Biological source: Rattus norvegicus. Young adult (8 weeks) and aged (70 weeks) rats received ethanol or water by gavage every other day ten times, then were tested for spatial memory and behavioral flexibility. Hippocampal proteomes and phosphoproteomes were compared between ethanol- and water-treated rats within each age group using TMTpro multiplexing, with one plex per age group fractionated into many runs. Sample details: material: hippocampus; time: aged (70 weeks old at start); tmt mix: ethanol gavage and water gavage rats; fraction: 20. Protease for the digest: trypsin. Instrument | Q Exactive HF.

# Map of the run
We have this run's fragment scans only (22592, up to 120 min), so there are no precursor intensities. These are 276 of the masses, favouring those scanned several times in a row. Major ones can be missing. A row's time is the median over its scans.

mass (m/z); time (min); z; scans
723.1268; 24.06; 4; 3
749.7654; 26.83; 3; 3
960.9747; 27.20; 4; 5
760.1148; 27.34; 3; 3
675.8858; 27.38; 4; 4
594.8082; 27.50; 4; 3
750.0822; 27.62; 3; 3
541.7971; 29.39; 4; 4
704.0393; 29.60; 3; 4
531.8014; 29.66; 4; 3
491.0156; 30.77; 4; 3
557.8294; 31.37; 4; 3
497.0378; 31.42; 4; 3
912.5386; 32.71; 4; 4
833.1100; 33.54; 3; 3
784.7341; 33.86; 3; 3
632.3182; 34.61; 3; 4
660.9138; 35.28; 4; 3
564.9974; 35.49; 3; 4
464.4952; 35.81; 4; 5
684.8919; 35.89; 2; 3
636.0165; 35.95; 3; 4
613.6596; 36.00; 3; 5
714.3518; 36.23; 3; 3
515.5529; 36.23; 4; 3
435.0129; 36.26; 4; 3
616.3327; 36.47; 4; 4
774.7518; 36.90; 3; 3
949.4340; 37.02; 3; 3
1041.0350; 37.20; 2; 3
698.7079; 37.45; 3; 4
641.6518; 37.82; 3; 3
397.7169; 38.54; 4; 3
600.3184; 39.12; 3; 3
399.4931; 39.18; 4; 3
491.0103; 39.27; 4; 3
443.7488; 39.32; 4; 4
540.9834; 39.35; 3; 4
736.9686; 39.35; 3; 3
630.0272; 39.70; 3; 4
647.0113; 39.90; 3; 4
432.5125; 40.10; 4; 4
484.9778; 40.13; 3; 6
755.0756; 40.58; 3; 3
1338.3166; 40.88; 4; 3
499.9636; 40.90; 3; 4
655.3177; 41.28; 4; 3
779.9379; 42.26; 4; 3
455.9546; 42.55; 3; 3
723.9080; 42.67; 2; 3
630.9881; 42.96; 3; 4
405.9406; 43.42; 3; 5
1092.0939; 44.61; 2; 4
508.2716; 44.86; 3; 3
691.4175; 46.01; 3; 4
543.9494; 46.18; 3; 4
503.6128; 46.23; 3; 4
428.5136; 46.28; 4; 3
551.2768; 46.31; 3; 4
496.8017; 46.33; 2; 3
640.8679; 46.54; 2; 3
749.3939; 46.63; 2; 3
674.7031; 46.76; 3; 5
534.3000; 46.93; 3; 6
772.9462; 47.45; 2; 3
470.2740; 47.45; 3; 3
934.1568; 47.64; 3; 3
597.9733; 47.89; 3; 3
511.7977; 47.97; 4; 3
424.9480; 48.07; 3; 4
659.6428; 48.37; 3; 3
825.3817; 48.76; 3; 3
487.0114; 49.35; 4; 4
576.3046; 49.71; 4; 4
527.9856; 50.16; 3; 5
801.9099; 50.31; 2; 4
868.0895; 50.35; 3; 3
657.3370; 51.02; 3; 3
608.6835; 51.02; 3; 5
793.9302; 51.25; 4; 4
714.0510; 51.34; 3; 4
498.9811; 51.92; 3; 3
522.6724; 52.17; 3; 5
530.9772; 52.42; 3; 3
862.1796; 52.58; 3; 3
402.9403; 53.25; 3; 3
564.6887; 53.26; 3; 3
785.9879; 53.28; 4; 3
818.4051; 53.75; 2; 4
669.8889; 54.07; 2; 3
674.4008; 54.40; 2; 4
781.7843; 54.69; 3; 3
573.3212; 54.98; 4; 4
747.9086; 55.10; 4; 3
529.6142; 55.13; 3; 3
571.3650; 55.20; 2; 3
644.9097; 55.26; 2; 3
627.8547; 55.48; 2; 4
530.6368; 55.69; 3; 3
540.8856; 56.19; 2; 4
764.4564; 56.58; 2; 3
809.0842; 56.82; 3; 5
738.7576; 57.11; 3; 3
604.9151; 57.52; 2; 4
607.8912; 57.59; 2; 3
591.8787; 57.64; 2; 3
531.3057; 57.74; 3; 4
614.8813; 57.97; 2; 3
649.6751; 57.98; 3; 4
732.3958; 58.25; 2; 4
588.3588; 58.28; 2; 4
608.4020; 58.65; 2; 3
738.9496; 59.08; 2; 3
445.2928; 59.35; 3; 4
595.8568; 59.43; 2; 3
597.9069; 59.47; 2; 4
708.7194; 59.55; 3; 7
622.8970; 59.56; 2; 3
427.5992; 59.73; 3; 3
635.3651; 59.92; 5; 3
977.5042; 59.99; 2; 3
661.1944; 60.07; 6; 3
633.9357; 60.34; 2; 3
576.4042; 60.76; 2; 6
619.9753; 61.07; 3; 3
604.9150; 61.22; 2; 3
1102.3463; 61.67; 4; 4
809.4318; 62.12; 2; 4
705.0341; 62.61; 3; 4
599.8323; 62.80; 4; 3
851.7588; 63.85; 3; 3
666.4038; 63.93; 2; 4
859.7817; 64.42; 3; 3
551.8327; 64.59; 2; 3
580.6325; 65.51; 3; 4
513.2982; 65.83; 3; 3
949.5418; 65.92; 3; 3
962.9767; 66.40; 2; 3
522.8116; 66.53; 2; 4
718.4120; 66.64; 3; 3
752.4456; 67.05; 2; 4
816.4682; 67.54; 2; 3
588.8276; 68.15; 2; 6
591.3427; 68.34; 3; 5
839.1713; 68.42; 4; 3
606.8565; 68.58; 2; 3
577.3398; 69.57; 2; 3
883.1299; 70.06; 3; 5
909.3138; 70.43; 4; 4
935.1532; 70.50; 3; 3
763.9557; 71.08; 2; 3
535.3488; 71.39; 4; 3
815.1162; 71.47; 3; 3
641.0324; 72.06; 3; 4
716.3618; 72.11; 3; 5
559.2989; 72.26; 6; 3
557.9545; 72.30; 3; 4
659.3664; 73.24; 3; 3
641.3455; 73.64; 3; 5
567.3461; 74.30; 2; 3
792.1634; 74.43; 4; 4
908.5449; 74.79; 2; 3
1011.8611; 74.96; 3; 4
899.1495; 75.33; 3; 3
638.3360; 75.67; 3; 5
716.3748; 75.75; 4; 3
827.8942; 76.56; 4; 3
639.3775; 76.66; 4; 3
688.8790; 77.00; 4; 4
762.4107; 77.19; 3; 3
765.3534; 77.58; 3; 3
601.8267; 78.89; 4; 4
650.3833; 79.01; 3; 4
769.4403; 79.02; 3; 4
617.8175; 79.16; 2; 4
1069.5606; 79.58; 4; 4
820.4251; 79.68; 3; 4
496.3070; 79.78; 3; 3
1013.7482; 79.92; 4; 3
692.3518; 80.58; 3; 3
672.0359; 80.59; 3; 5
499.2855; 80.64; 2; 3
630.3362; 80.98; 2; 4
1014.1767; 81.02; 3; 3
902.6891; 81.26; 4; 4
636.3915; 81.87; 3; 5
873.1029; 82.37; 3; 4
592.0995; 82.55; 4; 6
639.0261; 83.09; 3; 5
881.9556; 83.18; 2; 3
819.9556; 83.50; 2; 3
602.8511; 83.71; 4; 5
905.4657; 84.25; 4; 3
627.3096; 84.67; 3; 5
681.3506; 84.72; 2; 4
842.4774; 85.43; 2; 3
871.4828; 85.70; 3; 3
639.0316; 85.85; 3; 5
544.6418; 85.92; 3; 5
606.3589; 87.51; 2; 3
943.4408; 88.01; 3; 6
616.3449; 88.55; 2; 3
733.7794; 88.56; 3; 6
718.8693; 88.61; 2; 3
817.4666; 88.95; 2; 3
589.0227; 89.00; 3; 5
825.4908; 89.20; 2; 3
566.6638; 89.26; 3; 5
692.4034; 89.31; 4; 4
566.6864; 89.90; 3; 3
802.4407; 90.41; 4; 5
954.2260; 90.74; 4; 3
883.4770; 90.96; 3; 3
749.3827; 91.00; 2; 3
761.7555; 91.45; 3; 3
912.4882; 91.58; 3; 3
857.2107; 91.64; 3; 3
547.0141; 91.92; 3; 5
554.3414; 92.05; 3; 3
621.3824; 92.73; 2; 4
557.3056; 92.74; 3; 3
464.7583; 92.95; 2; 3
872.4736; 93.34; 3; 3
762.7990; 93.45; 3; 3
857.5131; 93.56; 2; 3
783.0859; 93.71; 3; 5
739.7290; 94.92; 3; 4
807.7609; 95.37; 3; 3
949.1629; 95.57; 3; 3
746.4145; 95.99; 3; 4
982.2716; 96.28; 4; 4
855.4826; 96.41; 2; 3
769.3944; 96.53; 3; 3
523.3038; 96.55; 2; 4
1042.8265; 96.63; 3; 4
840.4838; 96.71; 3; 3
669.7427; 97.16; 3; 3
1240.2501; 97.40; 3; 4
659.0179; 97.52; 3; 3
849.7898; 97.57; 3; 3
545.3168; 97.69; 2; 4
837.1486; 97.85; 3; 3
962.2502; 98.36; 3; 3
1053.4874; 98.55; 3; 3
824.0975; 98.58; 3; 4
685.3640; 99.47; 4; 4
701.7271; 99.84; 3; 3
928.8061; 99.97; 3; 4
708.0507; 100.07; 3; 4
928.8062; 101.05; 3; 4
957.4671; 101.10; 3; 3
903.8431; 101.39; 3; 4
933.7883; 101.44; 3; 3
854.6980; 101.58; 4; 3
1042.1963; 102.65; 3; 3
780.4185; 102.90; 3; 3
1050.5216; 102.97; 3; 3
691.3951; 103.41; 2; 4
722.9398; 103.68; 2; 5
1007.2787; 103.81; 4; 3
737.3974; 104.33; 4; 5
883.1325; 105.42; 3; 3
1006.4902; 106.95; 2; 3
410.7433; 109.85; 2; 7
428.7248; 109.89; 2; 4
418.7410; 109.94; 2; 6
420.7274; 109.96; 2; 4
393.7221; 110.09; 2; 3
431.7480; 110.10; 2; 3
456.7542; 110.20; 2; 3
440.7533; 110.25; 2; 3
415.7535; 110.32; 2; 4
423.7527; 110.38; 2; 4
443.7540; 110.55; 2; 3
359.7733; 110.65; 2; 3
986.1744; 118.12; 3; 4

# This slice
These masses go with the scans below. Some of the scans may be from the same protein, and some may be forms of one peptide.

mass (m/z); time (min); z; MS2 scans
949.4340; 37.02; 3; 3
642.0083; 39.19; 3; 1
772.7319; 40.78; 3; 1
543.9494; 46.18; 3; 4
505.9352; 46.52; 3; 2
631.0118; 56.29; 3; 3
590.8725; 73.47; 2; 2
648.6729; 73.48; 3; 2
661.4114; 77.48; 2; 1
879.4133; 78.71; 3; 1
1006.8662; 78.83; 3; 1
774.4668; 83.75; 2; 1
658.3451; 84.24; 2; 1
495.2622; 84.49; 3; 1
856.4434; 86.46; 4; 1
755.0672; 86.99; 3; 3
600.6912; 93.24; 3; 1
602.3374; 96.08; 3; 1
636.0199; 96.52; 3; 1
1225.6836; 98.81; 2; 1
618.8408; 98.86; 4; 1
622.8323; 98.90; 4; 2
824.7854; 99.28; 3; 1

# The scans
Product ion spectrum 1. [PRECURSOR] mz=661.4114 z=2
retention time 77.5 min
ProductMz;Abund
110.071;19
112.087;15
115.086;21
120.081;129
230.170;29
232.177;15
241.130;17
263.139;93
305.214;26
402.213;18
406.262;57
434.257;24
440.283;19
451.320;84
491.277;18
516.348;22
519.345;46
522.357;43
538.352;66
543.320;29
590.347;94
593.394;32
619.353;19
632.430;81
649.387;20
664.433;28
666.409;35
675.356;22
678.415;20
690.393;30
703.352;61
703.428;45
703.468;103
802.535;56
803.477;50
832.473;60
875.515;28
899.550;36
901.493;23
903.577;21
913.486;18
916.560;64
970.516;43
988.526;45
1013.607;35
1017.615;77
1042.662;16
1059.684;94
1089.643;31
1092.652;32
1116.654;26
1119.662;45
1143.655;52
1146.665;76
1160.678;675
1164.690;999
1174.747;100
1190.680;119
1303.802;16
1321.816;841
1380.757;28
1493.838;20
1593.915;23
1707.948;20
Proposed peptide: [TMTpro]-TILAVTRPF
ID confidence: 50%
Runners-up: [TMTpro]-TLLAVTRPF 50%
Protein: Protein prune homolog 2 (Prune2, Q5BJR4)
Peak annotations for the leading candidate:
| m/z | ion |
|---|---|
| 263.139 | y2+ |
| 619.353 | y5+ |
| 690.393 | y6+ |
| 803.477 | y7+ |
| 916.560 | y8+ |
| 406.262 | b1+ |
| 519.345 | b2+ |
| 632.430 | b3+ |
| 703.468 | b4+ |
| 802.535 | b5+ |
| 903.577 | b6+ |
| 1059.684 | b7+ |
| 402.213 | y3-NH3+ |
| 1042.662 | b7-NH3+ |
| 1321.816 | precursor+ |
| 112.087 | imm(R-NH3) |
| 120.081 | imm(F) |
| 305.214 | whole tag |

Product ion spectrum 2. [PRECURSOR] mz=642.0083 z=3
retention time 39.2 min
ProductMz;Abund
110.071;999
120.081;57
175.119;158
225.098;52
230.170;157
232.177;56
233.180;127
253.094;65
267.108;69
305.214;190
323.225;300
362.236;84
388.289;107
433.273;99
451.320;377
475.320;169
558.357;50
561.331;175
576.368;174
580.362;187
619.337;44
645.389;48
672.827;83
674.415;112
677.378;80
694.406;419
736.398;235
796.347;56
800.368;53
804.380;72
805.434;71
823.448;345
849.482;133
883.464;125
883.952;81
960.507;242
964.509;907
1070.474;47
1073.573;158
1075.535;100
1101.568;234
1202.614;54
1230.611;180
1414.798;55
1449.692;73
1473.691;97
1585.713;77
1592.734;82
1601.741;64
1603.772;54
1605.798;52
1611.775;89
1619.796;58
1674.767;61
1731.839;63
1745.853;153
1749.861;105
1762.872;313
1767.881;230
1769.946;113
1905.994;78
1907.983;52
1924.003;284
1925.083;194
Proposed peptide: [TMTpro]-GITC[Carbamidomethyl]LDHENEK[TMTpro]
ID confidence: 99%
Protein: RING-type E3 ubiquitin transferase (Mid2, A0A0G2JWJ3)
Peak annotations:
| m/z | ion |
|---|---|
| 451.320 | y1+ |
| 580.362 | y2+ |
| 694.406 | y3+ |
| 823.448 | y4+ |
| 960.507 | y5+ |
| 1075.535 | y6+ |
| 1449.692 | y9+ |
| 362.236 | b1+ |
| 475.320 | b2+ |
| 576.368 | b3+ |
| 736.398 | b4+ |
| 849.482 | b5+ |
| 964.509 | b6+ |
| 1101.568 | b7+ |
| 1230.611 | b8+ |
| 672.827 | b9++ |
| 1473.691 | b10+ |
| 677.378 | y3-NH3+ |
| 805.434 | y4-H2O+ |
| 558.357 | b3-H2O+ |
| 1073.573 | a7+ |
| 1202.614 | a8+ |
| 1924.003 | precursor+ |
| 225.098 | internal-DH-CO |
| 253.094 | internal-DH |
| 267.108 | internal-HE |
| 110.071 | imm(H) |
| 305.214 | whole tag |

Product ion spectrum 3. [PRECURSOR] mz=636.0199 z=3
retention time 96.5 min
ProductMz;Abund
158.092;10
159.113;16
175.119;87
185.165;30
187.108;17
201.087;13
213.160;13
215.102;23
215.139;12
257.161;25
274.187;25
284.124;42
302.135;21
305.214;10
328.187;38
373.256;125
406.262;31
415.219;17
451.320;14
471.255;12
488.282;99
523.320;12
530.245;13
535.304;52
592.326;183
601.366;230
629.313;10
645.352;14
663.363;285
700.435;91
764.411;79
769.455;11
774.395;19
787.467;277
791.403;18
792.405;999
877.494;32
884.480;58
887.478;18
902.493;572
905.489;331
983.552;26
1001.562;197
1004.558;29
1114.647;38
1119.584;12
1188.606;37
Proposed peptide: [TMTpro]-TEGAELVDSVLDVVR
ID confidence: 99%
Protein: Tubulin beta-4B chain (Tubb4b, Q6P9T8) (or a close relative)
Peak annotations:
| m/z | ion |
|---|---|
| 175.119 | y1+ |
| 274.187 | y2+ |
| 373.256 | y3+ |
| 488.282 | y4+ |
| 601.366 | y5+ |
| 700.435 | y6+ |
| 787.467 | y7+ |
| 902.493 | y8+ |
| 1001.562 | y9+ |
| 1114.647 | y10+ |
| 406.262 | b1+ |
| 535.304 | b2+ |
| 592.326 | b3+ |
| 663.363 | b4+ |
| 792.405 | b5+ |
| 905.489 | b6+ |
| 1004.558 | b7+ |
| 1119.584 | b8+ |
| 158.092 | y1-NH3+ |
| 257.161 | y2-NH3+ |
| 471.255 | y4-NH3+ |
| 769.455 | y7-H2O+ |
| 884.480 | y8-H2O+ |
| 983.552 | y9-H2O+ |
| 645.352 | b4-H2O+ |
| 774.395 | b5-H2O+ |
| 887.478 | b6-H2O+ |
| 1188.606 | b9-H2O+ |
| 764.411 | a5+ |
| 877.494 | a6+ |
| 159.113 | internal-SV-CO |
| 185.165 | internal-LV-CO |
| 187.108 | internal-SV |
| 201.087 | internal-AE |
| 213.160 | internal-LV |
| 215.102 | internal-VD |
| 284.124 | internal-VDS-H2O |
| 302.135 | internal-VDS |
| 328.187 | internal-LVD |
| 415.219 | internal-LVDS |
| 305.214 | whole tag |

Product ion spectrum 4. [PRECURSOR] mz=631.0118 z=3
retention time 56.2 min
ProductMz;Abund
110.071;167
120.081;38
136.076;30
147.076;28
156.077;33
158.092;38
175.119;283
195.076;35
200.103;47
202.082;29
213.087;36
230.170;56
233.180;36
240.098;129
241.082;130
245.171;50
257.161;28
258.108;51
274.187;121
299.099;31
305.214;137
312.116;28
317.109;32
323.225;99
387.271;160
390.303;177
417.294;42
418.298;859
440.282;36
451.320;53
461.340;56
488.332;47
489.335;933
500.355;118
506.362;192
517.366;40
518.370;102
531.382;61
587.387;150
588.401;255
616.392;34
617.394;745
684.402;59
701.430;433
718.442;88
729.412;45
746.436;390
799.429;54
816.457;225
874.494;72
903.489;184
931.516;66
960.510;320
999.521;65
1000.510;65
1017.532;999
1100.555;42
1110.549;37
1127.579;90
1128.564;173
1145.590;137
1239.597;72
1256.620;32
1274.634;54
Proposed peptide: [TMTpro]-LAQEQGGSDNSLLVR
ID confidence: 99%
Protein: Vacuolar protein sorting-associated protein 51 homolog (Vps51, A6HZC7)
Peak annotations:
| m/z | ion |
|---|---|
| 175.119 | y1+ |
| 274.187 | y2+ |
| 387.271 | y3+ |
| 500.355 | y4+ |
| 587.387 | y5+ |
| 701.430 | y6+ |
| 816.457 | y7+ |
| 903.489 | y8+ |
| 960.510 | y9+ |
| 1017.532 | y10+ |
| 1145.590 | y11+ |
| 1274.634 | y12+ |
| 418.298 | b1+ |
| 489.335 | b2+ |
| 617.394 | b3+ |
| 746.436 | b4+ |
| 874.494 | b5+ |
| 931.516 | b6+ |
| 158.092 | y1-NH3+ |
| 257.161 | y2-NH3+ |
| 684.402 | y6-NH3+ |
| 799.429 | y7-NH3+ |
| 999.521 | y10-H2O+ |
| 1000.510 | y10-NH3+ |
| 1127.579 | y11-H2O+ |
| 1128.564 | y11-NH3+ |
| 1256.620 | y12-H2O+ |
| 729.412 | b4-NH3+ |
| 390.303 | a1+ |
| 461.340 | a2+ |
| 718.442 | a4+ |
| 200.103 | internal-AQ |
| 202.082 | internal-NS |
| 240.098 | internal-QE-H2O |
| 258.108 | internal-QE |
| 299.099 | internal-SDN-H2O |
| 317.109 | internal-SDN |
| 305.214 | whole tag |

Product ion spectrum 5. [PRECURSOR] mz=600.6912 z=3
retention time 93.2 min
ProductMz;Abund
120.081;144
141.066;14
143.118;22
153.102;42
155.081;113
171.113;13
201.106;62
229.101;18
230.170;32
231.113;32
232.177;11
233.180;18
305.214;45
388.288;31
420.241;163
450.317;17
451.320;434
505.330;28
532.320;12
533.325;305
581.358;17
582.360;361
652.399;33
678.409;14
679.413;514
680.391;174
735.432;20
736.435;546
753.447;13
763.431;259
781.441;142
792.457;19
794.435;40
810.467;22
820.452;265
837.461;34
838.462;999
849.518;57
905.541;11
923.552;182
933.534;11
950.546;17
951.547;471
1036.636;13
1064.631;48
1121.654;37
Proposed peptide: [TMTpro]-DIFTGLIGPMK[TMTpro]
ID confidence: 99%
Protein: Ceruloplasmin (Cp, P13635)
Peak annotations:
| m/z | ion |
|---|---|
| 451.320 | y1+ |
| 582.360 | y2+ |
| 679.413 | y3+ |
| 736.435 | y4+ |
| 849.518 | y5+ |
| 420.241 | b1+ |
| 533.325 | b2+ |
| 680.391 | b3+ |
| 781.441 | b4+ |
| 838.462 | b5+ |
| 951.547 | b6+ |
| 1064.631 | b7+ |
| 1121.654 | b8+ |
| 763.431 | b4-H2O+ |
| 820.452 | b5-H2O+ |
| 933.534 | b6-H2O+ |
| 505.330 | a2+ |
| 652.399 | a3+ |
| 753.447 | a4+ |
| 810.467 | a5+ |
| 923.552 | a6+ |
| 1036.636 | a7+ |
| 143.118 | internal-GL-CO |
| 155.081 | internal-GP |
| 171.113 | internal-GL |
| 201.106 | internal-PM-CO |
| 229.101 | internal-PM |
| 120.081 | imm(F) |
| 305.214 | whole tag |

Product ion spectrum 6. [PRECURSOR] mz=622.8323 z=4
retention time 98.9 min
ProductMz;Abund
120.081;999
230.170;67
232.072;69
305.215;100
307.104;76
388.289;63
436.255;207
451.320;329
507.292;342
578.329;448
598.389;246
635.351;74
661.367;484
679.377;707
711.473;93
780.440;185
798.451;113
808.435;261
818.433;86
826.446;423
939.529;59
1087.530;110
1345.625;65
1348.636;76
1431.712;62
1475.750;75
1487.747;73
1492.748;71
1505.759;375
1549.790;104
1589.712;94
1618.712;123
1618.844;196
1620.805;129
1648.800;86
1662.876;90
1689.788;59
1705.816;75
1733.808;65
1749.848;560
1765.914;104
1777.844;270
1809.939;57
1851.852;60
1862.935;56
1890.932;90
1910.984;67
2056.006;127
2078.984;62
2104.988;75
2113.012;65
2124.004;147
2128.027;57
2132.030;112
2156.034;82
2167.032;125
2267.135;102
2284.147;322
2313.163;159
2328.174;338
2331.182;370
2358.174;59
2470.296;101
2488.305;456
Proposed peptide: [TMTpro]-MAATFIGNSTAIQELFK[TMTpro] with a calcium ion in place of two protons (+37.947 Da) (unlocalised)
ID confidence: 90%
Protein: a variant or close relative of Tubulin beta-4B chain (Tubb4b, Q6P9T8)
Peak annotations:
| m/z | ion |
|---|---|
| 451.320 | y1+ |
| 598.389 | y2+ |
| 711.473 | y3+ |
| 1549.790 | y11+ |
| 1662.876 | y12+ |
| 1809.939 | y13+ |
| 1910.984 | y14+ |
| 436.255 | b1+ |
| 507.292 | b2+ |
| 578.329 | b3+ |
| 679.377 | b4+ |
| 826.446 | b5+ |
| 939.529 | b6+ |
| 1777.844 | b14+ |
| 1890.932 | b15+ |
| 1475.750 | y10-NH3+ |
| 661.367 | b4-H2O+ |
| 808.435 | b5-H2O+ |
| 798.451 | a5+ |
| 1749.848 | a14+ |
| 1862.935 | a15+ |
| 2488.305 | precursor+ |
| 120.081 | imm(F) |
| 305.215 | whole tag |

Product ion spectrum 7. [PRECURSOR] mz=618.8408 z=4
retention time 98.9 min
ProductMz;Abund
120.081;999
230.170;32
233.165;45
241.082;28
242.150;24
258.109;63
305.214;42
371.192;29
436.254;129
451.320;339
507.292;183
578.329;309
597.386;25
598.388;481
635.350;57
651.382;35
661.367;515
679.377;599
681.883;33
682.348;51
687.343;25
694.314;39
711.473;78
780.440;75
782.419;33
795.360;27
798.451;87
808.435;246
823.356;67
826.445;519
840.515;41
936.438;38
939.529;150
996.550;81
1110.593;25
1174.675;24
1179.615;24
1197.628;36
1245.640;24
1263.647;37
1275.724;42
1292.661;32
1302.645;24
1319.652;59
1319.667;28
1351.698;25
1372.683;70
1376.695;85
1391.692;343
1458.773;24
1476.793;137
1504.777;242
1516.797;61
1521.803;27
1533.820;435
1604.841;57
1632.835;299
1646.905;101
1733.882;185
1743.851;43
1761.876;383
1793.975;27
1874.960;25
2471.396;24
Proposed peptide: unassigned

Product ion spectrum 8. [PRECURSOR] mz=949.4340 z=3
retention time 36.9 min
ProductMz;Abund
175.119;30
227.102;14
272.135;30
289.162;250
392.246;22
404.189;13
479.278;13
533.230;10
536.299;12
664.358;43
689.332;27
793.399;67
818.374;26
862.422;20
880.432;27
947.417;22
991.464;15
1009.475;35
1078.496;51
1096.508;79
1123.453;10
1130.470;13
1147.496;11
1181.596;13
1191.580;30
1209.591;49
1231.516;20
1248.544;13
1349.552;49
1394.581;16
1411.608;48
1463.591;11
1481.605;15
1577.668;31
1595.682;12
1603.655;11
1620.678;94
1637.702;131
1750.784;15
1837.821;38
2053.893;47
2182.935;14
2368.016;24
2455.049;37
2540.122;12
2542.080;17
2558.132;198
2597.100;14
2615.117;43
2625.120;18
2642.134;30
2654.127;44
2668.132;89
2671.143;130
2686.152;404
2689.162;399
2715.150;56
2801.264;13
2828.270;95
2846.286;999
Proposed peptide: [TMTpro]-SSGQESESIPEYTAEEEREDNR
ID confidence: 99%
Protein: Protein prune homolog 2 (Prune2, Q5BJR4)
Peak annotations:
| m/z | ion |
|---|---|
| 175.119 | y1+ |
| 289.162 | y2+ |
| 404.189 | y3+ |
| 533.230 | y4+ |
| 689.332 | y5+ |
| 818.374 | y6+ |
| 947.417 | y7+ |
| 1147.496 | y9+ |
| 1248.544 | y10+ |
| 1411.608 | y11+ |
| 1637.702 | y13+ |
| 1750.784 | y14+ |
| 1837.821 | y15+ |
| 2053.893 | y17+ |
| 2182.935 | y18+ |
| 2368.016 | y20+ |
| 2455.049 | y21+ |
| 392.246 | b1+ |
| 479.278 | b2+ |
| 536.299 | b3+ |
| 664.358 | b4+ |
| 793.399 | b5+ |
| 880.432 | b6+ |
| 1009.475 | b7+ |
| 1096.508 | b8+ |
| 1209.591 | b9+ |
| 2558.132 | b20+ |
| 272.135 | y2-NH3+ |
| 1130.470 | y9-NH3+ |
| 1231.516 | y10-NH3+ |
| 1394.581 | y11-NH3+ |
| 1620.678 | y13-NH3+ |
| 862.422 | b6-H2O+ |
| 991.464 | b7-H2O+ |
| 1078.496 | b8-H2O+ |
| 1191.580 | b9-H2O+ |
| 2540.122 | b20-H2O+ |
| 1181.596 | a9+ |
| 2846.286 | precursor+ |

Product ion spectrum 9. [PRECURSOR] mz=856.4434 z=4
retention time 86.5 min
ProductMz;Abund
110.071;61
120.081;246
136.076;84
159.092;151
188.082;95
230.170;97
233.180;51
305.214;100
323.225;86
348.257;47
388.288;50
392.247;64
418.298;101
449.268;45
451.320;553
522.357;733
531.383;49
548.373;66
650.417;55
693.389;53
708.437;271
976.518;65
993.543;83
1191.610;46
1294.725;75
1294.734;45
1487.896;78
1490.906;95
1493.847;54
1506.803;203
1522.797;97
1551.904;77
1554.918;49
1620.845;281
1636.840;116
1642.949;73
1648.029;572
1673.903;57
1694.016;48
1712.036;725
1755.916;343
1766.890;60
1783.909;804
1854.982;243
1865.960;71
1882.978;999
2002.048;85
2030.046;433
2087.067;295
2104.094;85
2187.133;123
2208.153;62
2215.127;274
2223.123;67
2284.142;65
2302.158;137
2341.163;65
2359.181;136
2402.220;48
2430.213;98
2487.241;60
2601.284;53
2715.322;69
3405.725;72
Proposed peptide: [TMTpro]-SGPFGQIFRP[Oxidation]DNFVFGQSGAGNNWAK[TMTpro]
ID confidence: 65%
Runners-up: another sequence or form 35%
Protein: Tubulin beta-4B chain (Tubb4b, Q6P9T8) (or a close relative), if the peptide is right
Peak annotations:
| m/z | ion |
|---|---|
| 451.320 | y1+ |
| 522.357 | y2+ |
| 708.437 | y3+ |
| 993.543 | y6+ |
| 392.247 | b1+ |
| 449.268 | b2+ |
| 693.389 | b4+ |
| 1294.725 | b9+ |
| 1522.797 | b11+ |
| 1636.840 | b12+ |
| 1783.909 | b13+ |
| 1882.978 | b14+ |
| 2030.046 | b15+ |
| 2087.067 | b16+ |
| 2215.127 | b17+ |
| 2302.158 | b18+ |
| 2359.181 | b19+ |
| 2430.213 | b20+ |
| 2487.241 | b21+ |
| 2601.284 | b22+ |
| 2715.322 | b23+ |
| 976.518 | y6-NH3+ |
| 1191.610 | y9-NH3+ |
| 1766.890 | b13-NH3+ |
| 1865.960 | b14-NH3+ |
| 2284.142 | b18-H2O+ |
| 2341.163 | b19-H2O+ |
| 1755.916 | a13+ |
| 1854.982 | a14+ |
| 2002.048 | a15+ |
| 2187.133 | a17+ |
| 2402.220 | a20+ |
| 120.081 | imm(F) |
| 159.092 | imm(W) |
| 305.214 | whole tag |

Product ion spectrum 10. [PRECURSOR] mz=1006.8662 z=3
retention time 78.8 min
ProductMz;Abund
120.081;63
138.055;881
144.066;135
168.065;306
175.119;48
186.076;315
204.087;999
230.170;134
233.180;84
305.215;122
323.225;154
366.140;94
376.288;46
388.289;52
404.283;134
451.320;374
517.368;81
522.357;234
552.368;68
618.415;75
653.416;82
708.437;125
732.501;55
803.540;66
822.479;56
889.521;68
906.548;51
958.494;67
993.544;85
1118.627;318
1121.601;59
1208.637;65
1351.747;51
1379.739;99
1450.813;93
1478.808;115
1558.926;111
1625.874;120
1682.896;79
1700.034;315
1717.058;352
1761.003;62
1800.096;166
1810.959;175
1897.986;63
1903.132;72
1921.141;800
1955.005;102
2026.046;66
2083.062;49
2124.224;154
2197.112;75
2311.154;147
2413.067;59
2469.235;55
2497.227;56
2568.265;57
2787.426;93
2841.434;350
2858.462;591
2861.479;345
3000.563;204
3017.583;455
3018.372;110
Proposed peptide: [TMTpro]-GQIFRPDNFVFGQSGAGNNWAK[TMTpro]
ID confidence: 99%
Protein: Tubulin beta-4B chain (Tubb4b, Q6P9T8) (or a close relative)
Peak annotations:
| m/z | ion |
|---|---|
| 451.320 | y1+ |
| 522.357 | y2+ |
| 708.437 | y3+ |
| 822.479 | y4+ |
| 993.544 | y6+ |
| 1121.601 | y8+ |
| 1208.637 | y9+ |
| 906.548 | b5+ |
| 1118.627 | b7+ |
| 1379.739 | b9+ |
| 1478.808 | b10+ |
| 1625.874 | b11+ |
| 1682.896 | b12+ |
| 1810.959 | b13+ |
| 1897.986 | b14+ |
| 1955.005 | b15+ |
| 2026.046 | b16+ |
| 2083.062 | b17+ |
| 2197.112 | b18+ |
| 2311.154 | b19+ |
| 2497.227 | b20+ |
| 2568.265 | b21+ |
| 889.521 | b5-NH3+ |
| 1351.747 | a9+ |
| 1450.813 | a10+ |
| 2469.235 | a20+ |
| 120.081 | imm(F) |
| 305.215 | whole tag |

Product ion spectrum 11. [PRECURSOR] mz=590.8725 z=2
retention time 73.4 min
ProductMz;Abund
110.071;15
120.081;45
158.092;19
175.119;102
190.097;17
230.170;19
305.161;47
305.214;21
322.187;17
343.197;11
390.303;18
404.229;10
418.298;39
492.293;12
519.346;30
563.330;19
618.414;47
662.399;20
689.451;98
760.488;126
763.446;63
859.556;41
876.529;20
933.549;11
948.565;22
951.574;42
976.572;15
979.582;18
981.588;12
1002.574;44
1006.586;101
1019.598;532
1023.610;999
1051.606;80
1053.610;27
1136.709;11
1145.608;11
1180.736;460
Proposed peptide: [TMTpro]-LTVAAVFR
ID confidence: 99%
Protein: Tubulin beta-4B chain (Tubb4b, Q6P9T8) (or a close relative)
Peak annotations:
| m/z | ion |
|---|---|
| 175.119 | y1+ |
| 322.187 | y2+ |
| 492.293 | y4+ |
| 563.330 | y5+ |
| 662.399 | y6+ |
| 763.446 | y7+ |
| 418.298 | b1+ |
| 519.346 | b2+ |
| 618.414 | b3+ |
| 689.451 | b4+ |
| 760.488 | b5+ |
| 859.556 | b6+ |
| 158.092 | y1-NH3+ |
| 305.161 | y2-NH3+ |
| 404.229 | y3-NH3+ |
| 390.303 | a1+ |
| 1180.736 | precursor+ |
| 343.197 | internal-TVAA |
| 120.081 | imm(F) |
| 305.214 | whole tag |

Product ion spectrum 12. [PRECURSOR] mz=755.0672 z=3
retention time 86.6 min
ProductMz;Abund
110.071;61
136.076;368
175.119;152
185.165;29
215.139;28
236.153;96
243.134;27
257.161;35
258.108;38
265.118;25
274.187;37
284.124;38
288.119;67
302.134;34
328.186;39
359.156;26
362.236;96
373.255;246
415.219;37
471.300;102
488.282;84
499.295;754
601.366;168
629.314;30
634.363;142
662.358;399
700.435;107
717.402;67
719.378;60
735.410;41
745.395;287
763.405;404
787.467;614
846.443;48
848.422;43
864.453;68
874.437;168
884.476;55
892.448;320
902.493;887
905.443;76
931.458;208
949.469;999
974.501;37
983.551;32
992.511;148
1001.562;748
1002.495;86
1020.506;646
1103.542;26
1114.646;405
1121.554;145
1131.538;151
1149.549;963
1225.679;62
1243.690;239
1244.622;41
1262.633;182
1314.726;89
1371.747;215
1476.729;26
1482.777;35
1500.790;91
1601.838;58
Relative to scan 3, the neutral mass is about 357.14 Da heavier. Shared peaks include scan 3's y3+, y4+, y5+, y6+, y7+, y8+, y9+ and y10+. Moved by the same mass: scan 3's b1+ to 763.405 (b4+ here), b2+ to 892.448 (b5+ here), b3+ to 949.469 (b6+ here), b4+ to 1020.506 (b7+ here), b5+ to 1149.549 (b8+ here).
Proposed peptide: [TMTpro]-GHYTEGAELVDSVLDVVR
ID confidence: 99%
Protein: Tubulin beta-4B chain (Tubb4b, Q6P9T8) (or a close relative)
Peak annotations:
| m/z | ion |
|---|---|
| 175.119 | y1+ |
| 274.187 | y2+ |
| 373.255 | y3+ |
| 488.282 | y4+ |
| 601.366 | y5+ |
| 700.435 | y6+ |
| 787.467 | y7+ |
| 902.493 | y8+ |
| 1001.562 | y9+ |
| 1114.646 | y10+ |
| 1243.690 | y11+ |
| 1314.726 | y12+ |
| 1371.747 | y13+ |
| 1500.790 | y14+ |
| 1601.838 | y15+ |
| 362.236 | b1+ |
| 499.295 | b2+ |
| 662.358 | b3+ |
| 763.405 | b4+ |
| 892.448 | b5+ |
| 949.469 | b6+ |
| 1020.506 | b7+ |
| 1149.549 | b8+ |
| 1262.633 | b9+ |
| 1476.729 | b11+ |
| 257.161 | y2-NH3+ |
| 884.476 | y8-H2O+ |
| 983.551 | y9-H2O+ |
| 1225.679 | y11-H2O+ |
| 1482.777 | y14-H2O+ |
| 745.395 | b4-H2O+ |
| 874.437 | b5-H2O+ |
| 931.458 | b6-H2O+ |
| 1002.495 | b7-H2O+ |
| 1131.538 | b8-H2O+ |
| 1244.622 | b9-H2O+ |
| 471.300 | a2+ |
| 634.363 | a3+ |
| 735.410 | a4+ |
| 864.453 | a5+ |
| 992.511 | a7+ |
| 1121.554 | a8+ |
| 215.139 | internal-EL-CO |
| 243.134 | internal-EL |
| 258.108 | internal-EGA |
| 265.118 | internal-YT |
| 284.124 | internal-VDS-H2O |
| 288.119 | internal-TEG |
| 302.134 | internal-VDS |
| 328.186 | internal-LVD |
| 359.156 | internal-TEGA |
| 415.219 | internal-LVDS |
| 110.071 | imm(H) |
| 136.076 | imm(Y) |

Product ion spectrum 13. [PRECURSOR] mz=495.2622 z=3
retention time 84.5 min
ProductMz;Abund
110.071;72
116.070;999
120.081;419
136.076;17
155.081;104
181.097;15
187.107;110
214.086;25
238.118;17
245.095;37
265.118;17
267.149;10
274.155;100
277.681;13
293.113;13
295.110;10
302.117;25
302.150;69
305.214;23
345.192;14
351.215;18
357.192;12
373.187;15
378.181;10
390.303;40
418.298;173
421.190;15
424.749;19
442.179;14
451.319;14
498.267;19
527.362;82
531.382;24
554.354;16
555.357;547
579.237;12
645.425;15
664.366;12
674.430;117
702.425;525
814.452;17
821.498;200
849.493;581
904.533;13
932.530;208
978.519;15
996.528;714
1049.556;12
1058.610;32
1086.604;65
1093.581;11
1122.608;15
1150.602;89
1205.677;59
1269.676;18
Proposed peptide: [TMTpro]-LHFFM[Oxidation]PGFAP
ID confidence: 98%
Protein: Tubulin beta-4B chain (Tubb4b, Q6P9T8) (or a close relative)
Peak annotations:
| m/z | ion |
|---|---|
| 116.070 | y1+ |
| 187.107 | y2+ |
| 418.298 | b1+ |
| 555.357 | b2+ |
| 702.425 | b3+ |
| 849.493 | b4+ |
| 996.528 | b5+ |
| 1093.581 | b6+ |
| 1150.602 | b7+ |
| 373.187 | y4-H2O+ |
| 932.530 | b5-CH4SO+ |
| 978.519 | b5-H2O+ |
| 1086.604 | b7-CH4SO+ |
| 390.303 | a1+ |
| 527.362 | a2+ |
| 674.430 | a3+ |
| 821.498 | a4+ |
| 1122.608 | a7+ |
| 155.081 | internal-PG |
| 245.095 | internal-M[Oxidation]P |
| 295.110 | internal-FM[Oxidation] |
| 302.117 | internal-M[Oxidation]PG |
| 302.150 | internal-PGF |
| 442.179 | internal-FFM[Oxidation] |
| 579.237 | internal-HFFM[Oxidation] |
| 110.071 | imm(H) |
| 120.081 | imm(F) |
| 305.214 | whole tag |

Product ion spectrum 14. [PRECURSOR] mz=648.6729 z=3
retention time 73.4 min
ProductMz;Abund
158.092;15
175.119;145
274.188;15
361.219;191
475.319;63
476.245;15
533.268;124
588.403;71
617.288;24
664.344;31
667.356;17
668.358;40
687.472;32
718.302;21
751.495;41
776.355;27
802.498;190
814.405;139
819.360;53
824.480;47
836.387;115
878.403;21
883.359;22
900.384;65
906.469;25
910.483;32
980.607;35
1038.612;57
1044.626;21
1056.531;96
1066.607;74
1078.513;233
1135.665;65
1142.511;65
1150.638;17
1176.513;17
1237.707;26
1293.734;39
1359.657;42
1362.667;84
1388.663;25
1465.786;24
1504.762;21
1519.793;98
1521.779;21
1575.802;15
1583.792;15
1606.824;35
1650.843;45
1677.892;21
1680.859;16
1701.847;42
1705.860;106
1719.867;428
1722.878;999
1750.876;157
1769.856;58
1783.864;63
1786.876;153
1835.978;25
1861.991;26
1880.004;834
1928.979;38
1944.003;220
Proposed peptide: [TMTpro]-AVLVDLEPGTM[Oxidation]DSVR and a sodium ion in place of a proton (+21.982 Da), position not fixed by the fragments
ID confidence: 55%
Runners-up: [TMTpro]-AVLVDLEP[Oxidation]GTMDSVR with a sodium ion in place of a proton (+21.982 Da); the site is not settled 35%
Protein: Tubulin beta-4B chain (Tubb4b, Q6P9T8)
Peak annotations for the leading candidate:
| m/z | ion |
|---|---|
| 175.119 | y1+ |
| 274.188 | y2+ |
| 361.219 | y3+ |
| 476.245 | y4+ |
| 878.403 | y8+ |
| 1142.511 | y10+ |
| 475.319 | b2+ |
| 588.403 | b3+ |
| 687.472 | b4+ |
| 802.498 | b5+ |
| 1066.607 | b7+ |
| 1583.792 | b12+ |
| 158.092 | y1-NH3+ |
| 814.405 | y8-CH4SO+ |
| 1078.513 | y10-CH4SO+ |
| 1504.762 | y14-CH4SO+ |
| 1519.793 | b12-CH4SO+ |
| 1606.824 | b13-CH4SO+ |
| 1038.612 | a7+ |
| 1944.003 | precursor+ |

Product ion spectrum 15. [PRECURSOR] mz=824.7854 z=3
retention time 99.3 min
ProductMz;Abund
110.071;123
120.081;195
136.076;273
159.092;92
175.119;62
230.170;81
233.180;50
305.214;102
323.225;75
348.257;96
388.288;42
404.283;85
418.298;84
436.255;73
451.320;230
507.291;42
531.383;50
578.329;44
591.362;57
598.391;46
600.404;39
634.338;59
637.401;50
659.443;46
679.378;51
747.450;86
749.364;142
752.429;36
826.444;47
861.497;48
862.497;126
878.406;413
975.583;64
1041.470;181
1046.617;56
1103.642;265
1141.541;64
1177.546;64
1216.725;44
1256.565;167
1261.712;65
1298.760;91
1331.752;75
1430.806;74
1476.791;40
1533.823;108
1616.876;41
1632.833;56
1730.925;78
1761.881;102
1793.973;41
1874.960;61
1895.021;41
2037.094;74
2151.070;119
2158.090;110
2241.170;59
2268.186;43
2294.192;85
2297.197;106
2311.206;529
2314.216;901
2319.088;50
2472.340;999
Relative to scan 6, the neutral mass is about 15.97 Da lighter. Recurring here: scan 6's b1+, b2+, b3+, b4+, b5+, y1+ and y2+. Shifted by that mass: that scan's b14+ to 1761.881, b15+ to 1874.960, y11+ to 1533.823, y13+ to 1793.973, y14+ to 1895.021.
Proposed peptide: [TMTpro]-MAATFIGNSTAIQELFK[TMTpro] plus a sodium ion in place of a proton (+21.982 Da), site not determined
ID confidence: 90%
Protein: a variant or close relative of Tubulin beta-4B chain (Tubb4b, Q6P9T8)
Peak annotations:
| m/z | ion |
|---|---|
| 451.320 | y1+ |
| 598.391 | y2+ |
| 862.497 | y4+ |
| 1103.642 | y6+ |
| 1476.791 | y10+ |
| 1533.823 | y11+ |
| 1793.973 | y13+ |
| 1895.021 | y14+ |
| 2037.094 | y16+ |
| 436.255 | b1+ |
| 507.291 | b2+ |
| 578.329 | b3+ |
| 679.378 | b4+ |
| 826.444 | b5+ |
| 1761.881 | b14+ |
| 1874.960 | b15+ |
| 2472.340 | precursor+ |
| 120.081 | imm(F) |
| 305.214 | whole tag |

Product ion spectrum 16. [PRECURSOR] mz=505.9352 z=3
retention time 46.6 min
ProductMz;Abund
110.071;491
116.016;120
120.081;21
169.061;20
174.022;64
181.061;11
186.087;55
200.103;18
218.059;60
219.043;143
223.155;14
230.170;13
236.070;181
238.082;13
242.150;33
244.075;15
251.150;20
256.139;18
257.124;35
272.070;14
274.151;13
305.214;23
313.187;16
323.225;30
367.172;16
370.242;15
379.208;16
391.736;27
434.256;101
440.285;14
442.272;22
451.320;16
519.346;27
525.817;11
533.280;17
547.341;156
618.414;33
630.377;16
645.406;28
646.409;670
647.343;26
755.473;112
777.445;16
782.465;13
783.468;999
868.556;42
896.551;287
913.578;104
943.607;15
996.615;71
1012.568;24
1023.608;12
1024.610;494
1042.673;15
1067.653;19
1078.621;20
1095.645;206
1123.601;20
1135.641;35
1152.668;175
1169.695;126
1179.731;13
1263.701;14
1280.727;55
Proposed peptide: [TMTpro]-EIVHIQAGQC[Carbamidomethyl]G
ID confidence: 50%
Runners-up: [TMTpro]-EIVHLQAGQC[Carbamidomethyl]G 50%
Protein: Tubulin beta-4B chain (Tubb4b, Q6P9T8) (or a close relative)
Peak annotations for the leading candidate:
| m/z | ion |
|---|---|
| 236.070 | y2+ |
| 434.256 | b1+ |
| 547.341 | b2+ |
| 646.409 | b3+ |
| 783.468 | b4+ |
| 896.551 | b5+ |
| 1024.610 | b6+ |
| 1095.645 | b7+ |
| 1152.668 | b8+ |
| 1280.727 | b9+ |
| 218.059 | y2-H2O+ |
| 1078.621 | b7-NH3+ |
| 1135.641 | b8-NH3+ |
| 1263.701 | b9-NH3+ |
| 519.346 | a2+ |
| 618.414 | a3+ |
| 755.473 | a4+ |
| 868.556 | a5+ |
| 996.615 | a6+ |
| 1067.653 | a7+ |
| 186.087 | internal-GQ |
| 200.103 | internal-QA |
| 223.155 | internal-HI-CO |
| 242.150 | internal-IQ |
| 251.150 | internal-HI |
| 257.124 | internal-QAG |
| 313.187 | internal-IQA |
| 379.208 | internal-HIQ |
| 110.071 | imm(H) |
| 305.214 | whole tag |

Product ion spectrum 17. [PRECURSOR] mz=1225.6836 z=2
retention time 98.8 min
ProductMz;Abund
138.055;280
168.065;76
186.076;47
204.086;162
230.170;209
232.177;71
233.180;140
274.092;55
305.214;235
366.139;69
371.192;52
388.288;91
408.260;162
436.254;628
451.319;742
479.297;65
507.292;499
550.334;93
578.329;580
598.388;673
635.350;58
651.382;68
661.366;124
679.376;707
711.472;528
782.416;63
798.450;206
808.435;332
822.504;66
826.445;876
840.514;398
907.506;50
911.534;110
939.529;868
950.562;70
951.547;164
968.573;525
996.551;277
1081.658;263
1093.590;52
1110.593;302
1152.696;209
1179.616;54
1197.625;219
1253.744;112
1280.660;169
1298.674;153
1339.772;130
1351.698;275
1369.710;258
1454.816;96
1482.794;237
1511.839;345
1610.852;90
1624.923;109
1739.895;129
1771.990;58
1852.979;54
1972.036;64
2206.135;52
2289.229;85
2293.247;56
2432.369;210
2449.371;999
Relative to scan 15, this peptide measures about 21.98 Da lighter. Shared peaks include scan 15's b1+, b2+, b3+, b4+, b5+, y1+ and y2+. Shifted by that mass: that scan's b14+ to 1739.895, b15+ to 1852.979, y4+ to 840.514, y6+ to 1081.658, y10+ to 1454.816.
Proposed peptide: [TMTpro]-MAATFIGNSTAIQELFK[TMTpro]
ID confidence: 99%
Protein: a variant or close relative of Tubulin beta-4B chain (Tubb4b, Q6P9T8)
Peak annotations:
| m/z | ion |
|---|---|
| 451.319 | y1+ |
| 598.388 | y2+ |
| 711.472 | y3+ |
| 840.514 | y4+ |
| 968.573 | y5+ |
| 1081.658 | y6+ |
| 1152.696 | y7+ |
| 1253.744 | y8+ |
| 1454.816 | y10+ |
| 1511.839 | y11+ |
| 1624.923 | y12+ |
| 1771.990 | y13+ |
| 436.254 | b1+ |
| 507.292 | b2+ |
| 578.329 | b3+ |
| 679.376 | b4+ |
| 826.445 | b5+ |
| 939.529 | b6+ |
| 996.551 | b7+ |
| 1110.593 | b8+ |
| 1197.625 | b9+ |
| 1298.674 | b10+ |
| 1369.710 | b11+ |
| 1482.794 | b12+ |
| 1610.852 | b13+ |
| 1739.895 | b14+ |
| 1852.979 | b15+ |
| 822.504 | y4-H2O+ |
| 950.562 | y5-H2O+ |
| 951.547 | y5-NH3+ |
| 661.366 | b4-H2O+ |
| 808.435 | b5-H2O+ |
| 1179.616 | b9-H2O+ |
| 1280.660 | b10-H2O+ |
| 1351.698 | b11-H2O+ |
| 408.260 | a1+ |
| 479.297 | a2+ |
| 550.334 | a3+ |
| 651.382 | a4+ |
| 798.450 | a5+ |
| 911.534 | a6+ |
| 371.192 | internal-IQE |
| 305.214 | whole tag |

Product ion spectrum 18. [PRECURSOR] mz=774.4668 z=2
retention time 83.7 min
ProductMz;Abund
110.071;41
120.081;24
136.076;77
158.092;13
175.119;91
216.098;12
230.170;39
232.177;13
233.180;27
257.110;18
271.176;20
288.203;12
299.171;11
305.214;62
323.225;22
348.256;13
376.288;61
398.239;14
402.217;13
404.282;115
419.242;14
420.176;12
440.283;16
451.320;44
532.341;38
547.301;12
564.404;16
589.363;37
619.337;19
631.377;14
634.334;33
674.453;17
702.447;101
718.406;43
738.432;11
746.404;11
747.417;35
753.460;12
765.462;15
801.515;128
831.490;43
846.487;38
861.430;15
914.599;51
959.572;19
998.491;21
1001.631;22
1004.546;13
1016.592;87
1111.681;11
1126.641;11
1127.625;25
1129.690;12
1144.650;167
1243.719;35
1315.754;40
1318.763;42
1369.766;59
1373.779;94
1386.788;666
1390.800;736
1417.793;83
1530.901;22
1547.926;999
Proposed peptide: [TMTpro]-VQGLVISQMLR
ID confidence: 99%
Protein: Vacuolar protein sorting-associated protein 51 homolog (Vps51, A6HZC7)
Peak annotations:
| m/z | ion |
|---|---|
| 175.119 | y1+ |
| 288.203 | y2+ |
| 419.242 | y3+ |
| 547.301 | y4+ |
| 634.334 | y5+ |
| 747.417 | y6+ |
| 846.487 | y7+ |
| 959.572 | y8+ |
| 1016.592 | y9+ |
| 1144.650 | y10+ |
| 404.282 | b1+ |
| 532.341 | b2+ |
| 589.363 | b3+ |
| 702.447 | b4+ |
| 801.515 | b5+ |
| 914.599 | b6+ |
| 1001.631 | b7+ |
| 1129.690 | b8+ |
| 158.092 | y1-NH3+ |
| 271.176 | y2-NH3+ |
| 402.217 | y3-NH3+ |
| 1126.641 | y10-H2O+ |
| 1127.625 | y10-NH3+ |
| 1111.681 | b8-H2O+ |
| 376.288 | a1+ |
| 674.453 | a4+ |
| 765.462 | precursor-H2O++ |
| 1547.926 | precursor+ |
| 299.171 | internal-QGL |
| 398.239 | internal-QGLV |
| 305.214 | whole tag |

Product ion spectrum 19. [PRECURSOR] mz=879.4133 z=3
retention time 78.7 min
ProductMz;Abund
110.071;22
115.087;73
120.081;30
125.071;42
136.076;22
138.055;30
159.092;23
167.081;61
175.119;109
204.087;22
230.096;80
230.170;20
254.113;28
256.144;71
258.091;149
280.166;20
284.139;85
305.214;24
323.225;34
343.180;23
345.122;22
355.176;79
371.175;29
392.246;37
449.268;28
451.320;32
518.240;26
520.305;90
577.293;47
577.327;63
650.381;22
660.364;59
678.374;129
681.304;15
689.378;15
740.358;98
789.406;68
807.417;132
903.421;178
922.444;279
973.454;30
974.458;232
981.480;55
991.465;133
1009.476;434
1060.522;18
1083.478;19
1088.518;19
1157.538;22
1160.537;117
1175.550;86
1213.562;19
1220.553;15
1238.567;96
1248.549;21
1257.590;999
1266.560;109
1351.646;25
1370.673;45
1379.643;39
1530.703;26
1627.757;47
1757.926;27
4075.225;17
Proposed peptide: [TMTpro]-SGAGTEDSPC[Carbamidomethyl]IPWAYYSTVDR
ID confidence: 99%
Protein: Ceruloplasmin (Cp, P13635)
Peak annotations:
| m/z | ion |
|---|---|
| 175.119 | y1+ |
| 577.293 | y5+ |
| 740.358 | y6+ |
| 903.421 | y7+ |
| 974.458 | y8+ |
| 1160.537 | y9+ |
| 1257.590 | y10+ |
| 1370.673 | y11+ |
| 1530.703 | y12+ |
| 1627.757 | y13+ |
| 392.246 | b1+ |
| 449.268 | b2+ |
| 520.305 | b3+ |
| 577.327 | b4+ |
| 678.374 | b5+ |
| 807.417 | b6+ |
| 922.444 | b7+ |
| 1009.476 | b8+ |
| 1266.560 | b10+ |
| 1379.643 | b11+ |
| 660.364 | b5-H2O+ |
| 789.406 | b6-H2O+ |
| 991.465 | b8-H2O+ |
| 1088.518 | b9-H2O+ |
| 1248.549 | b10-H2O+ |
| 650.381 | a5+ |
| 981.480 | a8+ |
| 1238.567 | a10+ |
| 1351.646 | a11+ |
| 230.096 | internal-PC[Carbamidomethyl]-CO |
| 256.144 | internal-PW-CO |
| 258.091 | internal-PC[Carbamidomethyl] |
| 284.139 | internal-PW |
| 345.122 | internal-SPC[Carbamidomethyl] |
| 355.176 | internal-PWA |
| 371.175 | internal-PC[Carbamidomethyl]I |
| 518.240 | internal-PWAY |
| 681.304 | internal-PWAYY |
| 136.076 | imm(Y) |
| 159.092 | imm(W) |
| 305.214 | whole tag |

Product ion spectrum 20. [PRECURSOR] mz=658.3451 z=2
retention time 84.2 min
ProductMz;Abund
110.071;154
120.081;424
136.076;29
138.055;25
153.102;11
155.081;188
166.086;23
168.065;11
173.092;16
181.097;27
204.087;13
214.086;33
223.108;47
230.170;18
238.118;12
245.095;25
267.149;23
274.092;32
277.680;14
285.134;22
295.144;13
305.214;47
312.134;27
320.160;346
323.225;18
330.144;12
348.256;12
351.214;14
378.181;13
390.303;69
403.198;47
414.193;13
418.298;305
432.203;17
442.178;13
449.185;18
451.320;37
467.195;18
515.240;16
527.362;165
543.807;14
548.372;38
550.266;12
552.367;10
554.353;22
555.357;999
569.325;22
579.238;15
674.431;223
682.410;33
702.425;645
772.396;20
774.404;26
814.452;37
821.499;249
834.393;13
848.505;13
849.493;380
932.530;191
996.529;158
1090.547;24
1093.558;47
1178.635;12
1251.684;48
Relative to scan 13, the neutral mass is about 168.09 Da lighter. Recurring here: that scan's b1+, b2+, b3+, b4+ and b5+.
Proposed peptide: [TMTpro]-LHFFM[Oxidation]PGF
ID confidence: 99%
Protein: Tubulin beta-4B chain (Tubb4b, Q6P9T8) (or a close relative)
Peak annotations:
| m/z | ion |
|---|---|
| 166.086 | y1+ |
| 223.108 | y2+ |
| 320.160 | y3+ |
| 467.195 | y4+ |
| 418.298 | b1+ |
| 555.357 | b2+ |
| 702.425 | b3+ |
| 849.493 | b4+ |
| 996.529 | b5+ |
| 403.198 | y4-CH4SO+ |
| 449.185 | y4-H2O+ |
| 550.266 | y5-CH4SO+ |
| 834.393 | y7-CH4SO+ |
| 932.530 | b5-CH4SO+ |
| 390.303 | a1+ |
| 527.362 | a2+ |
| 674.431 | a3+ |
| 821.499 | a4+ |
| 155.081 | internal-PG |
| 245.095 | internal-M[Oxidation]P |
| 267.149 | internal-FF-CO |
| 285.134 | internal-HF |
| 295.144 | internal-FF |
| 432.203 | internal-HFF |
| 442.178 | internal-FFM[Oxidation] |
| 579.238 | internal-HFFM[Oxidation] |
| 110.071 | imm(H) |
| 120.081 | imm(F) |
| 305.214 | whole tag |

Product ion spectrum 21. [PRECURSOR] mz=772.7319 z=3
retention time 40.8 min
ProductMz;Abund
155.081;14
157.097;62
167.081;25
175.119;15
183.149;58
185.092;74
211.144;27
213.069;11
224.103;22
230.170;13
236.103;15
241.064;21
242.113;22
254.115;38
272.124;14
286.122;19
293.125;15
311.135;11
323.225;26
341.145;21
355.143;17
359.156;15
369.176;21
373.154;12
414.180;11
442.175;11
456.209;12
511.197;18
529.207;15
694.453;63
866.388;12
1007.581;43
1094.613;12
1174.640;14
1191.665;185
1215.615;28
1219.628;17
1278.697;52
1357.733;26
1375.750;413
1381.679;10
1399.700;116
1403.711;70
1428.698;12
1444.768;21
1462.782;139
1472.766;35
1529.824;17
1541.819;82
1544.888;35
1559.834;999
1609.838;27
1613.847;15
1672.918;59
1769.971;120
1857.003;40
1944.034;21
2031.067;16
Proposed peptide: MGPSSSPIPSPSPSPTDSK[TMTpro]R
ID confidence: 99%
Protein: Protein kinase C gamma type (Prkcg, P63319)
Peak annotations:
| m/z | ion |
|---|---|
| 175.119 | y1+ |
| 694.453 | y3+ |
| 1007.581 | y6+ |
| 1094.613 | y7+ |
| 1191.665 | y8+ |
| 1278.697 | y9+ |
| 1375.750 | y10+ |
| 1462.782 | y11+ |
| 1559.834 | y12+ |
| 1672.918 | y13+ |
| 1769.971 | y14+ |
| 1857.003 | y15+ |
| 1944.034 | y16+ |
| 2031.067 | y17+ |
| 286.122 | b3+ |
| 373.154 | b4+ |
| 1174.640 | y8-NH3+ |
| 1357.733 | y10-H2O+ |
| 1444.768 | y11-H2O+ |
| 1541.819 | y12-H2O+ |
| 355.143 | b4-H2O+ |
| 442.175 | b5-H2O+ |
| 529.207 | b6-H2O+ |
| 155.081 | internal-GP |
| 157.097 | internal-PS-CO |
| 167.081 | internal-PS-H2O |
| 183.149 | internal-PI-CO |
| 185.092 | internal-PS |
| 211.144 | internal-PI |
| 224.103 | internal-GPS-H2O |
| 242.113 | internal-GPS |
| 254.115 | internal-PSS-H2O |
| 272.124 | internal-PSS |
| 359.156 | internal-PSSS |
| 369.176 | internal-PSPS |
| 456.209 | internal-PSSSP |

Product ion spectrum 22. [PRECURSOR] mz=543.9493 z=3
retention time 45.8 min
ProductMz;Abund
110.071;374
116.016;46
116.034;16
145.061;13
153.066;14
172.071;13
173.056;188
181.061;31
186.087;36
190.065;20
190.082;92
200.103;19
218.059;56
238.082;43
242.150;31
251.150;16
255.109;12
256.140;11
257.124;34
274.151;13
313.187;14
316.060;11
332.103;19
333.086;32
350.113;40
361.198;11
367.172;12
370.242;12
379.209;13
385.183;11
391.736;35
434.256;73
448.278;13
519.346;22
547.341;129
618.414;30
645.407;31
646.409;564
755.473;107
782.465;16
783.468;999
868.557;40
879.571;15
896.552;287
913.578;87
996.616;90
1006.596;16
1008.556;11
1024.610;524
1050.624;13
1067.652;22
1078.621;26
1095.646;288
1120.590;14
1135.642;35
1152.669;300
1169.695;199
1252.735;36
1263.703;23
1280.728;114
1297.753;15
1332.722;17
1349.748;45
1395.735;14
Proposed peptide: [TMTpro]-EIVHIQAGQC[Carbamidomethyl]GN
ID confidence: 50%
Runners-up: [TMTpro]-EIVHLQAGQC[Carbamidomethyl]GN 50%
Protein: Tubulin beta-4B chain (Tubb4b, Q6P9T8) (or a close relative)
Peak annotations for the leading candidate:
| m/z | ion |
|---|---|
| 190.082 | y2+ |
| 350.113 | y3+ |
| 434.256 | b1+ |
| 547.341 | b2+ |
| 646.409 | b3+ |
| 783.468 | b4+ |
| 896.552 | b5+ |
| 1024.610 | b6+ |
| 1095.646 | b7+ |
| 1152.669 | b8+ |
| 1280.728 | b9+ |
| 116.034 | y1-NH3+ |
| 172.071 | y2-H2O+ |
| 173.056 | y2-NH3+ |
| 332.103 | y3-H2O+ |
| 333.086 | y3-NH3+ |
| 1006.596 | b6-H2O+ |
| 1078.621 | b7-NH3+ |
| 1135.642 | b8-NH3+ |
| 1263.703 | b9-NH3+ |
| 519.346 | a2+ |
| 618.414 | a3+ |
| 755.473 | a4+ |
| 868.557 | a5+ |
| 996.616 | a6+ |
| 1067.652 | a7+ |
| 1252.735 | a9+ |
| 186.087 | internal-GQ |
| 190.065 | internal-C[Carbamidomethyl]G-CO |
| 200.103 | internal-QA |
| 218.059 | internal-C[Carbamidomethyl]G |
| 242.150 | internal-IQ |
| 251.150 | internal-HI |
| 257.124 | internal-QAG |
| 313.187 | internal-IQA |
| 379.209 | internal-HIQ |
| 385.183 | internal-QAGQ |
| 110.071 | imm(H) |

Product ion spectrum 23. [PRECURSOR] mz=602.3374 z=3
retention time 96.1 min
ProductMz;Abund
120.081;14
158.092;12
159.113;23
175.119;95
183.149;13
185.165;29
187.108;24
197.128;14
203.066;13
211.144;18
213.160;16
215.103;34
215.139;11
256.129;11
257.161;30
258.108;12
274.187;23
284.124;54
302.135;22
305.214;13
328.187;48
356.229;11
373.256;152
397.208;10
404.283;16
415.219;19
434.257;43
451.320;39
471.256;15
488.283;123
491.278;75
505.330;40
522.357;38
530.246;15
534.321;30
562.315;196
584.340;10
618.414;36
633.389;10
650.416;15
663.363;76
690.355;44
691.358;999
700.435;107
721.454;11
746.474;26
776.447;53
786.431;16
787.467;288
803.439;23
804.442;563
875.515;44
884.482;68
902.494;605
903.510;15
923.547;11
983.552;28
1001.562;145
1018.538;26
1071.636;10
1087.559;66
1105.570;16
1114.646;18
Relative to scan 3, the neutral mass is about 101.05 Da lighter. Recurring here: scan 3's y2+, y3+, y4+, y6+, y7+, y8+, y9+ and y10+. Moved by the same mass: scan 3's b2+ to 434.257 (b1+ here), b3+ to 491.278 (b2+ here), b4+ to 562.315 (b3+ here), b5+ to 691.358 (b4+ here), b6+ to 804.442 (b5+ here).
Proposed peptide: [TMTpro]-EGAELVDSVLDVVR
ID confidence: 99%
Protein: Tubulin beta-4B chain (Tubb4b, Q6P9T8) (or a close relative)
Peak annotations:
| m/z | ion |
|---|---|
| 175.119 | y1+ |
| 274.187 | y2+ |
| 373.256 | y3+ |
| 488.283 | y4+ |
| 700.435 | y6+ |
| 787.467 | y7+ |
| 902.494 | y8+ |
| 1001.562 | y9+ |
| 1114.646 | y10+ |
| 434.257 | b1+ |
| 491.278 | b2+ |
| 562.315 | b3+ |
| 691.358 | b4+ |
| 804.442 | b5+ |
| 903.510 | b6+ |
| 1018.538 | b7+ |
| 1105.570 | b8+ |
| 158.092 | y1-NH3+ |
| 257.161 | y2-NH3+ |
| 356.229 | y3-NH3+ |
| 471.256 | y4-NH3+ |
| 584.340 | y5-NH3+ |
| 884.482 | y8-H2O+ |
| 983.552 | y9-H2O+ |
| 786.431 | b5-H2O+ |
| 1087.559 | b8-H2O+ |
| 534.321 | a3+ |
| 663.363 | a4+ |
| 776.447 | a5+ |
| 875.515 | a6+ |
| 159.113 | internal-SV-CO |
| 185.165 | internal-LV-CO |
| 187.108 | internal-SV |
| 203.066 | internal-DS |
| 213.160 | internal-LV |
| 215.103 | internal-VD |
| 258.108 | internal-GAE |
| 284.124 | internal-VDS-H2O |
| 302.135 | internal-VDS |
| 328.187 | internal-LVD |
| 415.219 | internal-LVDS |
| 305.214 | whole tag |

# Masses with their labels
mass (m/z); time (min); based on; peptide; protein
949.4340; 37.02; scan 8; [TMTpro]-SSGQESESIPEYTAEEEREDNR; Prune2
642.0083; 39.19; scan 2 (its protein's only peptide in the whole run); [TMTpro]-GITC[Carbamidomethyl]LDHENEK[TMTpro]; Mid2 (rests on one peptide)
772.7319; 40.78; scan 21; MGPSSSPIPSPSPSPTDSK[TMTpro]R; Prkcg
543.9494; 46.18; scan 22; [TMTpro]-EIVHIQAGQC[Carbamidomethyl]GN (I or L uncertain); Tubb4b (or a close relative)
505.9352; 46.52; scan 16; [TMTpro]-EIVHIQAGQC[Carbamidomethyl]G (I or L uncertain); Tubb4b (or a close relative)
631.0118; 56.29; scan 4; [TMTpro]-LAQEQGGSDNSLLVR; Vps51
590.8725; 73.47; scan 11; [TMTpro]-LTVAAVFR; Tubb4b (or a close relative)
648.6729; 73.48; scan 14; [TMTpro]-AVLVDLEPGTM[Oxidation]DSVR with a sodium ion in place of a proton (+21.982 Da) (unlocalised) (site uncertain); Tubb4b
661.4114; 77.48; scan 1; [TMTpro]-TILAVTRPF (I or L uncertain); Prune2
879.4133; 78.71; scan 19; [TMTpro]-SGAGTEDSPC[Carbamidomethyl]IPWAYYSTVDR; Cp
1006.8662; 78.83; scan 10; [TMTpro]-GQIFRPDNFVFGQSGAGNNWAK[TMTpro]; Tubb4b (or a close relative)
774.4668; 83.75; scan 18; [TMTpro]-VQGLVISQMLR; Vps51
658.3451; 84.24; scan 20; [TMTpro]-LHFFM[Oxidation]PGF; Tubb4b (or a close relative)
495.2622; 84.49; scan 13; [TMTpro]-LHFFM[Oxidation]PGFAP; Tubb4b (or a close relative)
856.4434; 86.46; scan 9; [TMTpro]-SGPFGQIFRP[Oxidation]DNFVFGQSGAGNNWAK[TMTpro] (uncertain); Tubb4b (or a close relative), if the peptide is right
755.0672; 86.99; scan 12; [TMTpro]-GHYTEGAELVDSVLDVVR; Tubb4b (or a close relative)
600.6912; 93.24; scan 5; [TMTpro]-DIFTGLIGPMK[TMTpro]; Cp
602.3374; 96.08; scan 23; [TMTpro]-EGAELVDSVLDVVR; Tubb4b (or a close relative)
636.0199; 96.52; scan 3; [TMTpro]-TEGAELVDSVLDVVR; Tubb4b (or a close relative)
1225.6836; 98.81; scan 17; [TMTpro]-MAATFIGNSTAIQELFK[TMTpro]; a variant or close relative of Tubb4b
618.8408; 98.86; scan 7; not assigned; -
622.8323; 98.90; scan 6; [TMTpro]-MAATFIGNSTAIQELFK[TMTpro] and a calcium ion in place of two protons (+37.947 Da), position not fixed by the fragments; a variant or close relative of Tubb4b
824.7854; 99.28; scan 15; [TMTpro]-MAATFIGNSTAIQELFK[TMTpro] plus a sodium ion in place of a proton (+21.982 Da), site not determined; a variant or close relative of Tubb4b

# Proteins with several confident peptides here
- Scans 1 and 8: 2 peptides of Protein prune homolog 2 (Prune2, Q5BJR4). These scans cover residues 94-115 and 242-250 of its 322 residues.
- Scans 3, 6, 10, 11, 12, 13, 14, 15, 16, 17, 20, 22 and 23: 11 peptides of Tubulin beta-4B chain (Tubb4b, Q6P9T8) or of its close relatives. Scan 9 may belong here too.
- Scans 4 and 18: 2 peptides of Vacuolar protein sorting-associated protein 51 homolog (Vps51, A6HZC7). These scans cover residues 356-370 and 582-592 of its 782 residues.
- Scans 5 and 19: 2 peptides of Ceruloplasmin (Cp, P13635). These scans cover residues 542-552 and 859-879 of its 1059 residues.